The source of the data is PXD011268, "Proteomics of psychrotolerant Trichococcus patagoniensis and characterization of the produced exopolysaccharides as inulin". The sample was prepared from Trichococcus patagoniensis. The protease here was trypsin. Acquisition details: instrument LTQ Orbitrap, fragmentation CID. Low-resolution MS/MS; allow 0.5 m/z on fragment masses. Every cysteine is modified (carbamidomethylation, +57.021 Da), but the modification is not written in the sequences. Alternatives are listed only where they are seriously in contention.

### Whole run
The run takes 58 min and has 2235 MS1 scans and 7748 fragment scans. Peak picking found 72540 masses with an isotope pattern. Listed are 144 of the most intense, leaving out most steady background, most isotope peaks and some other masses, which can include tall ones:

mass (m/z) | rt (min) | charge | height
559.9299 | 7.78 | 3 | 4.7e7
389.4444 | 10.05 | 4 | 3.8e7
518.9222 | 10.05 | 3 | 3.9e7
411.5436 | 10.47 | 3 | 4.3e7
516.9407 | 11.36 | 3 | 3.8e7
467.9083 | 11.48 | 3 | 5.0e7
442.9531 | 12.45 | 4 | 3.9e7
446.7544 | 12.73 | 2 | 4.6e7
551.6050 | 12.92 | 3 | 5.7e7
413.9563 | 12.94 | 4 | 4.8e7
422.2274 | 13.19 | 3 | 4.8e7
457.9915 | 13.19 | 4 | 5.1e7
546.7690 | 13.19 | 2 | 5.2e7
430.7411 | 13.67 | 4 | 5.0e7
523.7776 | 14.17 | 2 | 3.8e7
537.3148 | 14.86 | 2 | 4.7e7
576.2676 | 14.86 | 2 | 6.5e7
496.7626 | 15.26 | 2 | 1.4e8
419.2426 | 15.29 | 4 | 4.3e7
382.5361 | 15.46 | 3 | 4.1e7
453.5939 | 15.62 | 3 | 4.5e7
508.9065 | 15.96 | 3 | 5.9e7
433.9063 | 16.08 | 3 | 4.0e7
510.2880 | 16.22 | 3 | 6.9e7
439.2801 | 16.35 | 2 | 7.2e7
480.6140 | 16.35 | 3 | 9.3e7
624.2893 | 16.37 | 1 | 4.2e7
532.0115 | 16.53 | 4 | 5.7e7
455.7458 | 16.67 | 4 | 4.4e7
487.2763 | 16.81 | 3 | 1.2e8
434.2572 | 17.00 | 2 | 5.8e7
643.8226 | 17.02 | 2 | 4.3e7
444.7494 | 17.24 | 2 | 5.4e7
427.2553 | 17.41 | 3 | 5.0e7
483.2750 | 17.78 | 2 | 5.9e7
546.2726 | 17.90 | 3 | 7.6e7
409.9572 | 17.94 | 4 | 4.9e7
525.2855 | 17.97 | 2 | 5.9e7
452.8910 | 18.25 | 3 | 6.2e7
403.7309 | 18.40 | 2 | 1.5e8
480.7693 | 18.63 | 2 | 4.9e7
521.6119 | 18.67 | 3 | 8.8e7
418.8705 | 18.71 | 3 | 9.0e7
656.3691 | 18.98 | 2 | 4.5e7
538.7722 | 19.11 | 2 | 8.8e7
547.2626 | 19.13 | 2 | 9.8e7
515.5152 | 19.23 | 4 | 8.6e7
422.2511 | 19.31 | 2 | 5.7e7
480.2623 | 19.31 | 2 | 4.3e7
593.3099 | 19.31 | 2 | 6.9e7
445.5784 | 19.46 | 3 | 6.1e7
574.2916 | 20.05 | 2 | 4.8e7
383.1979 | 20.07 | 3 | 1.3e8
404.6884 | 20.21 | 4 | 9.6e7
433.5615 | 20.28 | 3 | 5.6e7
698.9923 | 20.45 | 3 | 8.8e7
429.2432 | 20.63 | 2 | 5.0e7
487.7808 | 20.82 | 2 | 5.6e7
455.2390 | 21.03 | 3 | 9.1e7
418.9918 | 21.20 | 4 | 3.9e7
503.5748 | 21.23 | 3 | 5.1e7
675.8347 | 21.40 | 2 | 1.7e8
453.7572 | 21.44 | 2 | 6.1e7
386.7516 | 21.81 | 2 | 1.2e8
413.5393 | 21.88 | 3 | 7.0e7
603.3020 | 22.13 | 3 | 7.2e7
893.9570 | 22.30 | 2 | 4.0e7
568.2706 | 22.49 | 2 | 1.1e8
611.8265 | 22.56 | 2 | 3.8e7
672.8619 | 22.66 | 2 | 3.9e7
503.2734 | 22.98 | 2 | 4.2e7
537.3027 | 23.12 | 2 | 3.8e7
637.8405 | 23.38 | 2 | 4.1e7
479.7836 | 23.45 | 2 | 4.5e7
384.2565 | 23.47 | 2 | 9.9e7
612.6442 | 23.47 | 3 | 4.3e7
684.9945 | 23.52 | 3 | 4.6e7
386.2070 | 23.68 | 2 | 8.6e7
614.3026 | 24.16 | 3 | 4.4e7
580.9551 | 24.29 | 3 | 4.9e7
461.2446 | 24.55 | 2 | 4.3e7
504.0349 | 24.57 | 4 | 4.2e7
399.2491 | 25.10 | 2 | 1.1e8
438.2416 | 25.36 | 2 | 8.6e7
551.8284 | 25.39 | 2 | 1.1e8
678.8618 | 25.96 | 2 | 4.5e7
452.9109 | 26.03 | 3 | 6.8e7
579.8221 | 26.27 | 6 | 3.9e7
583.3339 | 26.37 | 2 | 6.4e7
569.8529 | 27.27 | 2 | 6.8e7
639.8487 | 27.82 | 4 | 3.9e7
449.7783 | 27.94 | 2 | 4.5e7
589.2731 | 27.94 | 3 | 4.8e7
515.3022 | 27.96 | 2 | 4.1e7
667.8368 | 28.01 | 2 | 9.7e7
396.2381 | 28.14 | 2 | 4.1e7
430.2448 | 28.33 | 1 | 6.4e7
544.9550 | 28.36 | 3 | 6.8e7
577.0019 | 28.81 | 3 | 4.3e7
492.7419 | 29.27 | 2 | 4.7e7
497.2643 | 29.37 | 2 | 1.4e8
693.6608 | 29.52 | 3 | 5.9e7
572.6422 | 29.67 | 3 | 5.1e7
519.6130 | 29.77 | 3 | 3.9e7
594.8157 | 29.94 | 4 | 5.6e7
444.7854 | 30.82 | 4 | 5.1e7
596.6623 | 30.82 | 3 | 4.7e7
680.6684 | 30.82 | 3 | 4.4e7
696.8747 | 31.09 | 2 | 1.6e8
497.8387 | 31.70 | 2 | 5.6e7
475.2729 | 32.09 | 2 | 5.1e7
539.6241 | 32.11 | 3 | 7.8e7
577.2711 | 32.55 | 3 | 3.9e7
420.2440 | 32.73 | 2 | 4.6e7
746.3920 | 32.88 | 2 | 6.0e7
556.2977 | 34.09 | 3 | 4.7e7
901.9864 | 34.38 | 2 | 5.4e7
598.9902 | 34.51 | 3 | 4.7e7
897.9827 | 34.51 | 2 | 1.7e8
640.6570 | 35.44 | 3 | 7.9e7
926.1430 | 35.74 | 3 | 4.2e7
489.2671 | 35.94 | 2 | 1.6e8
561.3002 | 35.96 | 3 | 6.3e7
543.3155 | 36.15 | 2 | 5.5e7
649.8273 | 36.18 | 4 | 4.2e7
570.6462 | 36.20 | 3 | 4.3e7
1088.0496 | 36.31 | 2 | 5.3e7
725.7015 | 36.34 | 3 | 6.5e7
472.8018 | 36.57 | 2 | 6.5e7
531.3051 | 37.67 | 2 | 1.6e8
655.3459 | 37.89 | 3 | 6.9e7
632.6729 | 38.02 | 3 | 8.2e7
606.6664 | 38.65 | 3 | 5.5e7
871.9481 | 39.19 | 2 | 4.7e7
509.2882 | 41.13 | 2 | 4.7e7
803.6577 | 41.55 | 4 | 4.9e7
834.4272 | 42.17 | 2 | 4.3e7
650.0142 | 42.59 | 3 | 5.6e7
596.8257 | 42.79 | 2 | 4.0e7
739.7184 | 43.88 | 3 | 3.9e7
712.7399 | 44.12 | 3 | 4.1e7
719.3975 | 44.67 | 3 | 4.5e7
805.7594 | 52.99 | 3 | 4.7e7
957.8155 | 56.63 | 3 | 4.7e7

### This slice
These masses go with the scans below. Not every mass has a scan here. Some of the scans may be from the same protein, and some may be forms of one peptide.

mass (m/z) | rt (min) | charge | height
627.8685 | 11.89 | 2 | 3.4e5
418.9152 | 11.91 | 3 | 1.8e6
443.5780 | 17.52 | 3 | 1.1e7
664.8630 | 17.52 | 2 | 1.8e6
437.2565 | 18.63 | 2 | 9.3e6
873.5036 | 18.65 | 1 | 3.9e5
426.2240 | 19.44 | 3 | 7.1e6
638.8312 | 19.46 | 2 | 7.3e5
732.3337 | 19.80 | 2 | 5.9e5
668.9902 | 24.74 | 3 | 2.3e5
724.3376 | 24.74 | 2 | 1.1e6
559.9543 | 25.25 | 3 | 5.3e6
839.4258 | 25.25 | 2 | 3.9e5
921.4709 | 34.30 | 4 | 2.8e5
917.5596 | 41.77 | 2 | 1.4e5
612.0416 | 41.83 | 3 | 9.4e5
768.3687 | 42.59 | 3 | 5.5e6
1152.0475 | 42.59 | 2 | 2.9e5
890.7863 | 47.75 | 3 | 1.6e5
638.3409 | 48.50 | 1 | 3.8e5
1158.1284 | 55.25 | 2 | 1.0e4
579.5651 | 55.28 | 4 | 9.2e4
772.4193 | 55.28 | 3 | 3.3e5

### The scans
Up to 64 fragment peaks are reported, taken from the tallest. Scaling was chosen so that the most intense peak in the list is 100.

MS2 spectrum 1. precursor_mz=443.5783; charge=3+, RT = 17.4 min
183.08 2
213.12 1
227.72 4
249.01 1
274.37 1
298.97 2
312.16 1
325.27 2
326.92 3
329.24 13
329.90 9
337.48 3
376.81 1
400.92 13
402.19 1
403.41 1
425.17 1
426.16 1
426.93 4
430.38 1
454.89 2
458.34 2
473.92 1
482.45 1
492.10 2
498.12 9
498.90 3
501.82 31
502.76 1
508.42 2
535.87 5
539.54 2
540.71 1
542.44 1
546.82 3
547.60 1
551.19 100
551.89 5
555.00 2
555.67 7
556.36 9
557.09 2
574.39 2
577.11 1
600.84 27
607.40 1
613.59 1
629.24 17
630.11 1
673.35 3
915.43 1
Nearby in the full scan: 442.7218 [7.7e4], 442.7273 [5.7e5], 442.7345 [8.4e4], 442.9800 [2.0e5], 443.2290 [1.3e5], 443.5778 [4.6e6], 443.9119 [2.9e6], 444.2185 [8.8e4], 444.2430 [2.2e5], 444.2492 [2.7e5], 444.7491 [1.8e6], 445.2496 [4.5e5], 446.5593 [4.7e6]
Peptide: AGVVSPITDADRK
Confidence in the match: probable, 90%
Source protein: P-type Ca(2+) transporter (C8U37_10563, A0A2T5IMW7)
Peak identities: y_9++ 501.82, y_10++ 551.19, y_11++ 600.84, y_12++ 629.24, y_9-H2O+++ or y_9-NH3+++ 329.24, y_7-H2O++ or y_11+++ 400.92

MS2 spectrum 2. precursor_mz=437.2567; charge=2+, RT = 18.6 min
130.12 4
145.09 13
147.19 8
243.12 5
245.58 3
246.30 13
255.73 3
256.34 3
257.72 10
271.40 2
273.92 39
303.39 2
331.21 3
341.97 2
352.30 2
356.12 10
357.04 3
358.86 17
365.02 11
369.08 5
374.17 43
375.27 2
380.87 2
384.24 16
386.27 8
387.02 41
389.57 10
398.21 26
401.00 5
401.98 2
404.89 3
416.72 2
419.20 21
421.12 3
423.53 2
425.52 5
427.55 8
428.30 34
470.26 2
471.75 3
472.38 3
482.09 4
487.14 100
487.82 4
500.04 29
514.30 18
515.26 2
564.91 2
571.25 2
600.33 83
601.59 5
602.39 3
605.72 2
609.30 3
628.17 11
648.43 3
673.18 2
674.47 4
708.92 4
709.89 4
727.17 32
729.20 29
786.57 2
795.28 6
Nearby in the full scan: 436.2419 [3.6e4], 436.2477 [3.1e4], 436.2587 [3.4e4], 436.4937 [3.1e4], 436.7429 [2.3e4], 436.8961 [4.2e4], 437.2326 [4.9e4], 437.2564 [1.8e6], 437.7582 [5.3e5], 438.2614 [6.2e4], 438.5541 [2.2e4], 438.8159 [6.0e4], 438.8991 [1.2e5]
Peptide: SGEIIQVK
Confidence in the match: confident, 99%
Source protein: P-type Ca(2+) transporter (C8U37_10563, A0A2T5IMW7)
Peak identities: y_3+ 374.17, y_4+ 487.14, y_5+ 600.33, y_6+ 729.20, y_6++ 365.02, b_2+ 145.09, b_3+ 273.92, b_4+ 387.02, b_5+ 500.04, b_6+ 628.17, b_7+ 727.17, b_4-H2O+ 369.08, b_5-H2O+ 482.09, y_3-H2O+ or y_6-H2O++ 356.12, prec-H2O++ 428.30, y_3+ isotope 375.27

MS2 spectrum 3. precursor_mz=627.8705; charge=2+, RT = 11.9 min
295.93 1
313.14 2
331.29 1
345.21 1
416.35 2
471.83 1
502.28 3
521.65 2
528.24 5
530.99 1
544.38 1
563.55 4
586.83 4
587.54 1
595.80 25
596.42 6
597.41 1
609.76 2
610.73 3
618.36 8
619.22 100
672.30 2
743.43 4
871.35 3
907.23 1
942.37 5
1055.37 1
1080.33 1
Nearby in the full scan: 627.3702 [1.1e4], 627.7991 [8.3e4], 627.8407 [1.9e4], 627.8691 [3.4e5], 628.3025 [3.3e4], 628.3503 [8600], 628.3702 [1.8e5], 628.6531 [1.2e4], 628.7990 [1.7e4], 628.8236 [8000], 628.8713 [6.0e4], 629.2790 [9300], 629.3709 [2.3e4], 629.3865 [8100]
Peptide: QAIAQAQKAGIR
Confidence in the match: confident, 99%
Source protein: P-type Ca(2+) transporter (C8U37_10563, A0A2T5IMW7)
Peak identities: y_3+ 345.21, y_4+ 416.35, y_7+ 743.43, y_8+ 871.35, y_9+ 942.37, y_10++ 528.24, b_3+ 313.14, prec-H2O++ 619.22

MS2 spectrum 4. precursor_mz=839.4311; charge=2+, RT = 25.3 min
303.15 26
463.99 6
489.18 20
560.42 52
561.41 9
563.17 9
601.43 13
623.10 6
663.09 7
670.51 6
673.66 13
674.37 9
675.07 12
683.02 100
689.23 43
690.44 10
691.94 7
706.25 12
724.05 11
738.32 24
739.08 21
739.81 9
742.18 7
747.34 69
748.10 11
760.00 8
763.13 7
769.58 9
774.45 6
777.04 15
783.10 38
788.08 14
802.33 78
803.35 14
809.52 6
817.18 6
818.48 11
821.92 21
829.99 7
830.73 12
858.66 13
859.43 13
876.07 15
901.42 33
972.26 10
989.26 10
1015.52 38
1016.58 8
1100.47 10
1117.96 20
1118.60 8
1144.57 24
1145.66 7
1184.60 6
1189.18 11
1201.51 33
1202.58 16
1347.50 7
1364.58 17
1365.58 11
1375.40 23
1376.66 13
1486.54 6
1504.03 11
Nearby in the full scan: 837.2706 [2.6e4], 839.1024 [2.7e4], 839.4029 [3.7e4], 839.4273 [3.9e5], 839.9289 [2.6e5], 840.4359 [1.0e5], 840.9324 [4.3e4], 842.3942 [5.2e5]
Peptide: LAEYGENVLEAGEKR
Confidence in the match: confident, 99%
Source protein: P-type Ca(2+) transporter (C8U37_10563, A0A2T5IMW7)
Peak identities: y_2+ 303.15, y_4+ 489.18, y_5+ 560.42, y_6+ 689.23, y_7+ 802.33, y_8+ 901.42, y_9+ 1015.52, y_10+ 1144.57, y_11+ 1201.51, y_11++ 601.43, y_12+ 1364.58, y_12++ 683.02, y_13++ 747.34, y_14++ 783.10, b_6+ 663.09, b_9+ 989.26, b_10+ 1118.60, b_13+ 1375.40, y_11-NH3+ 1184.60, y_13-H2O++ 738.32, b_10-H2O+ 1100.47, b_14-NH3+ 1486.54, y_5+ isotope 561.41, y_7+ isotope 803.35, y_9+ isotope 1016.58, y_10+ isotope 1145.66, y_11+ isotope 1202.58, y_12+ isotope 1365.58

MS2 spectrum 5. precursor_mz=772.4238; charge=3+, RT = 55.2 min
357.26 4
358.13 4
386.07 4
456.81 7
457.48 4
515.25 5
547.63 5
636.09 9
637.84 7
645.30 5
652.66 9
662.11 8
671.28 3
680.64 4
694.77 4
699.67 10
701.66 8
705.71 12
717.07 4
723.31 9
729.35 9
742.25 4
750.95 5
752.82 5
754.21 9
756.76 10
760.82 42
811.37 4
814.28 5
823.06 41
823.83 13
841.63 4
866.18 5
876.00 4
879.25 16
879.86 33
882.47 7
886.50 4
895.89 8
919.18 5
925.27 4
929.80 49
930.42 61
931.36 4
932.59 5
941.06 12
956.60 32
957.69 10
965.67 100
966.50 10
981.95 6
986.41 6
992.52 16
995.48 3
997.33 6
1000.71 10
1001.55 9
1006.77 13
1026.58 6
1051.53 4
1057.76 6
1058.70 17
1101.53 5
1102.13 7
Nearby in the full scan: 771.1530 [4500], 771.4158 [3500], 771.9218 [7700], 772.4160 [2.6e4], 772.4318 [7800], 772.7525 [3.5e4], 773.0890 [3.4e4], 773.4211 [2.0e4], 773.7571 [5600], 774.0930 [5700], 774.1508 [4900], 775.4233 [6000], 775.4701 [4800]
Peptide: LSNAATIDQLGSDLAKGLLMGAR
Confidence in the match: confident, 99%
Source protein: DhaL domain-containing protein (C8U37_12628, A0A2T5IAE7)
Peak identities: y_16++ 823.06, y_17++ 879.86, y_18++ 930.42, y_19++ 965.67, b_4+ 386.07, b_7+ 671.28, y_13-H2O++ 636.09, y_19-H2O++ 956.60, y_20-NH3++ or y_20-H2O++ 992.52

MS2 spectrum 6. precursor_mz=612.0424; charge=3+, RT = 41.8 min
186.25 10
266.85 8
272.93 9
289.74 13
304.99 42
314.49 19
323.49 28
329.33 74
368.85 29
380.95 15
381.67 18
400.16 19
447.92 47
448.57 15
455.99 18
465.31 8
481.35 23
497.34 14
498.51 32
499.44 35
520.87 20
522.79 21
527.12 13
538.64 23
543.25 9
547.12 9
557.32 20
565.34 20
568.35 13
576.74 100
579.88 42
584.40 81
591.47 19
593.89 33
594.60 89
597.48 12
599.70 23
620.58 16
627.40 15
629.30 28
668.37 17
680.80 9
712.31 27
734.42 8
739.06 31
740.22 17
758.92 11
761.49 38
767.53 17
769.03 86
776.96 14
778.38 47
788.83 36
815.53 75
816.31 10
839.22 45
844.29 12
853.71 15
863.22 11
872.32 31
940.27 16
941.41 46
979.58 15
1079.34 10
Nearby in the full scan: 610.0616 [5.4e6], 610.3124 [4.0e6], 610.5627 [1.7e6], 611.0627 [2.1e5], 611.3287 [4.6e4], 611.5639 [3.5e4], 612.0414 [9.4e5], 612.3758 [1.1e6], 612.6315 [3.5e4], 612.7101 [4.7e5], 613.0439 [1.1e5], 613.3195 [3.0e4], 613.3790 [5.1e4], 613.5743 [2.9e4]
Peptide: VAQIALDKTPDLLPVLK
Confidence in the match: probable, 90%
Source protein: DhaL domain-containing protein (C8U37_12628, A0A2T5IAE7)
Peak identities: y_8++ 447.92, y_9++ 498.51, y_13++ 712.31, b_11++ 576.74, b_5-H2O+ 465.31

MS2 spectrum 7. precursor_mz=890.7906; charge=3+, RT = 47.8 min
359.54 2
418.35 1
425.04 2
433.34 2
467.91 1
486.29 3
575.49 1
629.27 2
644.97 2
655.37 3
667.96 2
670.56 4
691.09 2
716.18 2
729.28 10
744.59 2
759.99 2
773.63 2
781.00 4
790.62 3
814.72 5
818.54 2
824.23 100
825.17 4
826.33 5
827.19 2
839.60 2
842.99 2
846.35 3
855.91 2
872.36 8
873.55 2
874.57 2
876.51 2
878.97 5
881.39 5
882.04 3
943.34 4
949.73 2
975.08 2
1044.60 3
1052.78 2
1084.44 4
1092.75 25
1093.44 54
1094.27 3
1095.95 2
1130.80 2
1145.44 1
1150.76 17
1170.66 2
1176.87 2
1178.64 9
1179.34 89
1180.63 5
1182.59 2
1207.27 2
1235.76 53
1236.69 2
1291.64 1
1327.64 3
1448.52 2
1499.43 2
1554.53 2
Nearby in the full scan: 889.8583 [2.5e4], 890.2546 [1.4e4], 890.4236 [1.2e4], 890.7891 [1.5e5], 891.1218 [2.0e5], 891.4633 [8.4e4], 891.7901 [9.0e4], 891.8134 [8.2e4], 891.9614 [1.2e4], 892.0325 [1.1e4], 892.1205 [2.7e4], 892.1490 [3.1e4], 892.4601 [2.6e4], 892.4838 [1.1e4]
Peptide: SLIGDPTETAMVQYGLEKGFDLSAK
Confidence in the match: probable, 90%
Source protein: P-type Ca(2+) transporter (C8U37_10563, A0A2T5IMW7)
Peak identities: y_12+ 1327.64, y_16++ 878.97, y_19++ 1044.60, y_20++ 1093.44, y_20+++ 729.28, y_21++ 1150.76, y_22++ 1179.34, y_23++ 1235.76, y_23+++ 824.23, b_5+ 486.29, y_12-H2O++ 655.37

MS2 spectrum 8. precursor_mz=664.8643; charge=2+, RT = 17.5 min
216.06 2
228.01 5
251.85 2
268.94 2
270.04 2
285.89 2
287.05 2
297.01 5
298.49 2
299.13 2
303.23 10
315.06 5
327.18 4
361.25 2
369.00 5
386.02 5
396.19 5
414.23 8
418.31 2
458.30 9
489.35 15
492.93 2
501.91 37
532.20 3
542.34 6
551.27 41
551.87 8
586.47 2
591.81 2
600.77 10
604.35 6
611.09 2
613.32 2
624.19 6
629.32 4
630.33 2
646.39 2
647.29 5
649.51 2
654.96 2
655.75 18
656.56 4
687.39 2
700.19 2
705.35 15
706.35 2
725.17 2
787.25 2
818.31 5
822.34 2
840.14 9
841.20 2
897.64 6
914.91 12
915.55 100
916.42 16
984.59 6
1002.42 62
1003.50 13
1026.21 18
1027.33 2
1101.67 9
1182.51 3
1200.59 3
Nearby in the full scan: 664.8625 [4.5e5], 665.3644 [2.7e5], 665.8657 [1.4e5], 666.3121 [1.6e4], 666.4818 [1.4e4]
The same neutral mass as scan 1, in a different charge state and at about the same time. The peaks in common include scan 1's y_9++, y_10++, y_11++ and y_12++.
Peptide: AGVVSPITDADRK
Confidence in the match: confident, 99%
Source protein: P-type Ca(2+) transporter (C8U37_10563, A0A2T5IMW7)
Peak identities: y_2+ 303.23, y_3+ 418.31, y_4+ 489.35, y_5+ 604.35, y_6+ 705.35, y_7+ 818.31, y_8+ 915.55, y_8++ 458.30, y_9+ 1002.42, y_9++ 501.91, y_10+ 1101.67, y_10++ 551.27, y_11+ 1200.59, y_11++ 600.77, y_12++ 629.32, b_3+ 228.01, b_4+ 327.18, b_5+ 414.23, b_7+ 624.19, y_6-H2O+ 687.39, y_9-H2O+ 984.59, b_5-H2O+ 396.19, a_4+ 299.13, prec-H2O++ 655.75, y_6+ isotope 706.35, y_8+ isotope 916.42, y_9+ isotope 1003.50

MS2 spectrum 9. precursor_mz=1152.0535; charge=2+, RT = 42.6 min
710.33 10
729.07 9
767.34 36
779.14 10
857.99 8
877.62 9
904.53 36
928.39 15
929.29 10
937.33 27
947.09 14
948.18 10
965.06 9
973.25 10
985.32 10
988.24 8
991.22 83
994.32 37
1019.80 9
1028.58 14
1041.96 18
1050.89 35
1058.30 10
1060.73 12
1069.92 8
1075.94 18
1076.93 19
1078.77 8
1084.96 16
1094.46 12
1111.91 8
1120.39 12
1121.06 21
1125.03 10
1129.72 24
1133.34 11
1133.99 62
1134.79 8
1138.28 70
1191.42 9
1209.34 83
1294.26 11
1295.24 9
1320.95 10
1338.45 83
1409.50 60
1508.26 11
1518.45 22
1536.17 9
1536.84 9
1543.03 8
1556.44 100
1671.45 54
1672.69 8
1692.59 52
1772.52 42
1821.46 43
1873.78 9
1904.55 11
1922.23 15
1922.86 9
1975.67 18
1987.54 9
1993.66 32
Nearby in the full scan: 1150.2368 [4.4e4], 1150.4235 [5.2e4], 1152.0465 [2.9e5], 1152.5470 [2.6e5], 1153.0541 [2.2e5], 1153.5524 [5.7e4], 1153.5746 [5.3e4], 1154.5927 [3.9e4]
Peptide: TTLNTTDFAEAFSHGVETAYK
Confidence in the match: confident, 99%
Source protein: DhaL domain-containing protein (C8U37_12628, A0A2T5IAE7)
Peak identities: y_6+ 710.33, y_7+ 767.34, y_9+ 991.22, y_10+ 1138.28, y_11+ 1209.34, y_12+ 1338.45, y_13+ 1409.50, y_14+ 1556.44, y_15+ 1671.45, y_16+ 1772.52, y_17+ 1873.78, y_18+ 1987.54, y_18++ 994.32, y_19++ 1050.89, b_9+ 965.06, b_10+ 1094.46, b_16+ 1692.59, b_17+ 1821.46, b_18+ 1922.86, b_19+ 1993.66, b_20++ 1078.77, y_9-H2O+ 973.25, y_10-H2O+ 1120.39, y_11-H2O+ 1191.42, b_7-H2O+ 729.07, b_9-H2O+ 947.09, b_12-H2O+ 1294.26, b_14-H2O+ 1518.45, b_18-H2O+ 1904.55, b_19-H2O+ 1975.67, b_19-H2O++ 988.24, y_17++ or a_9+ 937.33, b_12-H2O+ isotope 1295.24

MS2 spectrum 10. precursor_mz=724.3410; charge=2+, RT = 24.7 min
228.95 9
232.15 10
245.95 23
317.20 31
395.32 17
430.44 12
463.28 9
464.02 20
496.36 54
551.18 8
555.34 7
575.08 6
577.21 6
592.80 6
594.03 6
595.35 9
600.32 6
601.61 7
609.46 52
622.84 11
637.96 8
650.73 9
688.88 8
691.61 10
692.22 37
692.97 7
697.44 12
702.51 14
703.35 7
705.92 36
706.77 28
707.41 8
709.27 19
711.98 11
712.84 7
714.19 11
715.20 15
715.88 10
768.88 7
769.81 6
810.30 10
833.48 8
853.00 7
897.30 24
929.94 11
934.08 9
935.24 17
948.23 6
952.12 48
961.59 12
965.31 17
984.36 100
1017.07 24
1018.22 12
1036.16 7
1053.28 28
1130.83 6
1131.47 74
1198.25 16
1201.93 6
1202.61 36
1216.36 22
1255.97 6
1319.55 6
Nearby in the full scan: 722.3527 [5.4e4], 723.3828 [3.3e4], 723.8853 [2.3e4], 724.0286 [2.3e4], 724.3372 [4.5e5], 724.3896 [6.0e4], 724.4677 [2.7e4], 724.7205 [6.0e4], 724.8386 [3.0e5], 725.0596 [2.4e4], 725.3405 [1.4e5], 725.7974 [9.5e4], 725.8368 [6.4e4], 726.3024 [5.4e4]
Peptide: NMAFSSTNVTYGR
Confidence in the match: confident, 99%
Source protein: P-type Ca(2+) transporter (C8U37_10563, A0A2T5IMW7)
Peak identities: y_2+ 232.15, y_3+ 395.32, y_4+ 496.36, y_5+ 595.35, y_6+ 709.27, y_7+ 810.30, y_8+ 897.30, y_9+ 984.36, y_10+ 1131.47, y_11+ 1202.61, y_11++ 601.61, b_2+ 245.95, b_3+ 317.20, b_4+ 464.02, b_5+ 551.18, b_6+ 637.96, b_9+ 952.12, b_10+ 1053.28, b_11+ 1216.36, y_5-H2O+ 577.21, y_6-NH3+ 692.22, y_11-H2O++ 592.80, b_2-NH3+ 228.95, b_9-NH3+ 935.24, b_10-NH3+ 1036.16, prec-H2O++ 715.20

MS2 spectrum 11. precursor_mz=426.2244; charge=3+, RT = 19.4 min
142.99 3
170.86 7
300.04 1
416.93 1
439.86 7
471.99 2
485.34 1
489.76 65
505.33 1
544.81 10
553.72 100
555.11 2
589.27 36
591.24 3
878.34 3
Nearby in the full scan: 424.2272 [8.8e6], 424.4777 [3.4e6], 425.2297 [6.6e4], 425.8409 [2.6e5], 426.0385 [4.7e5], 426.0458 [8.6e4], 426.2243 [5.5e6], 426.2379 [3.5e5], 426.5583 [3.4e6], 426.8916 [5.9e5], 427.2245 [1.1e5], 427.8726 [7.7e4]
Peptide: VAEVPFESDRK
Confidence in the match: confident, 99%
Source protein: P-type Ca(2+) transporter (C8U37_10563, A0A2T5IMW7)
Peak identities: y_7+ 878.34, y_7++ 439.86, y_9++ 553.72, y_10++ 589.27, b_2+ 170.86, b_3+ 300.04, y_9-H2O++ 544.81, a_2+ 142.99

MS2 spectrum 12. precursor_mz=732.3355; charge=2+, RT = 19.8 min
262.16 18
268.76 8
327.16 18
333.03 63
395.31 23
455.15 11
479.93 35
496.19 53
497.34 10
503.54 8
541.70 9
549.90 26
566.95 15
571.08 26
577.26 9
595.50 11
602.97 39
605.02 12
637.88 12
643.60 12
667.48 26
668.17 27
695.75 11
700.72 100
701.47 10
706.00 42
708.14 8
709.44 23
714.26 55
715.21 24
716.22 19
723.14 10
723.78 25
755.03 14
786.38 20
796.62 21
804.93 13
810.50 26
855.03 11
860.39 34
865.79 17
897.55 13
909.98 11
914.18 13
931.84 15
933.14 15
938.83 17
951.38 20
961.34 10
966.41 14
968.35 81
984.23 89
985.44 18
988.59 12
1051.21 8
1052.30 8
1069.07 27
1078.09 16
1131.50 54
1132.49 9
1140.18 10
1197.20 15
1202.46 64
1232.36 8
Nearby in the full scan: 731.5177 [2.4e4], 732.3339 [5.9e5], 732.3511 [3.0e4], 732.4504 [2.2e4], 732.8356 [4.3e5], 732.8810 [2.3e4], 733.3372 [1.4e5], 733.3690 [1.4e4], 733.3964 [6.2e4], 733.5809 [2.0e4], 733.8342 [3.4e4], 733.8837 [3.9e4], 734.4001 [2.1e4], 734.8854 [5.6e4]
Compared with scan 10, the neutral mass is about 15.99 Da heavier. The peaks in common include that scan's y_4+, y_5+, y_6+, y_7+, y_8+, y_9+, y_10+ and y_11+. Moved by the same mass: that scan's b_2+ to 262.16, b_3+ to 333.03, b_4+ to 479.93, b_9+ to 968.35, b_11+ to 1232.36.
Peptide: NM(+15.99)AFSSTNVTYGR
Confidence in the match: confident, 99%
Source protein: P-type Ca(2+) transporter (C8U37_10563, A0A2T5IMW7)
Peak identities: y_3+ 395.31, y_4+ 496.19, y_5+ 595.50, y_6+ 709.44, y_7+ 810.50, y_8+ 897.55, y_9+ 984.23, y_10+ 1131.50, y_11+ 1202.46, b_2+ 262.16, b_3+ 333.03, b_4+ 479.93, b_9+ 968.35, b_11+ 1232.36, y_5-H2O+ 577.26, y_9-H2O+ 966.41, b_9-NH3+ 951.38, b_10-NH3+ 1052.30, prec-H2O++ 723.14, y_4+ isotope 497.34, y_10+ isotope 1132.49

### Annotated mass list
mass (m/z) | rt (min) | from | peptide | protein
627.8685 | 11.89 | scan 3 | QAIAQAQKAGIR | P-type Ca(2+) transporter (A0A2T5IMW7)
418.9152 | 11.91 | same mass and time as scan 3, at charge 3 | QAIAQAQKAGIR | P-type Ca(2+) transporter (A0A2T5IMW7)
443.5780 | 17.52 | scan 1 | AGVVSPITDADRK | P-type Ca(2+) transporter (A0A2T5IMW7)
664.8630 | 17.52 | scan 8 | AGVVSPITDADRK | P-type Ca(2+) transporter (A0A2T5IMW7)
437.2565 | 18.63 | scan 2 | SGEIIQVK | P-type Ca(2+) transporter (A0A2T5IMW7)
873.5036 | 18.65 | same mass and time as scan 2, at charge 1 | SGEIIQVK | P-type Ca(2+) transporter (A0A2T5IMW7)
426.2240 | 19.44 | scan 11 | VAEVPFESDRK | P-type Ca(2+) transporter (A0A2T5IMW7)
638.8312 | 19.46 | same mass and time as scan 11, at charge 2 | VAEVPFESDRK | P-type Ca(2+) transporter (A0A2T5IMW7)
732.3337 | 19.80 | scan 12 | NM(+15.99)AFSSTNVTYGR | P-type Ca(2+) transporter (A0A2T5IMW7)
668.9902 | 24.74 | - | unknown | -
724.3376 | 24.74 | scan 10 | NMAFSSTNVTYGR | P-type Ca(2+) transporter (A0A2T5IMW7)
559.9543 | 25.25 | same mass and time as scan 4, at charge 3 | LAEYGENVLEAGEKR | P-type Ca(2+) transporter (A0A2T5IMW7)
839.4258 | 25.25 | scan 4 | LAEYGENVLEAGEKR | P-type Ca(2+) transporter (A0A2T5IMW7)
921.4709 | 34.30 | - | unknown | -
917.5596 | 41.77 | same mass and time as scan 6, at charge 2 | VAQIALDKTPDLLPVLK | DhaL domain-containing protein (A0A2T5IAE7)
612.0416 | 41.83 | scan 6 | VAQIALDKTPDLLPVLK | DhaL domain-containing protein (A0A2T5IAE7)
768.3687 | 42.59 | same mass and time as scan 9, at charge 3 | TTLNTTDFAEAFSHGVETAYK | DhaL domain-containing protein (A0A2T5IAE7)
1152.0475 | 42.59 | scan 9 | TTLNTTDFAEAFSHGVETAYK | DhaL domain-containing protein (A0A2T5IAE7)
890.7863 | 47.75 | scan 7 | SLIGDPTETAMVQYGLEKGFDLSAK | P-type Ca(2+) transporter (A0A2T5IMW7)
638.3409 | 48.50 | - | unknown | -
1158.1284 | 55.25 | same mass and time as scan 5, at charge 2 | LSNAATIDQLGSDLAKGLLMGAR | DhaL domain-containing protein (A0A2T5IAE7)
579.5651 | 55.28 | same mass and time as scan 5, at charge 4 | LSNAATIDQLGSDLAKGLLMGAR | DhaL domain-containing protein (A0A2T5IAE7)
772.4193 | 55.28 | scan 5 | LSNAATIDQLGSDLAKGLLMGAR | DhaL domain-containing protein (A0A2T5IAE7)

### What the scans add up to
- Scans 1, 2, 3, 4, 7, 8, 10, 11 and 12: 7 peptides of P-type Ca(2+) transporter (C8U37_10563, A0A2T5IMW7). These scans cover residues 38-52, 128-135, 197-209, 384-408, 415-425, 458-470 and 528-539 of its 890 residues.
- Scans 5, 6 and 9: 3 peptides of DhaL domain-containing protein (C8U37_12628, A0A2T5IAE7). These scans cover residues 59-81, 103-123 and 164-180 of its 556 residues.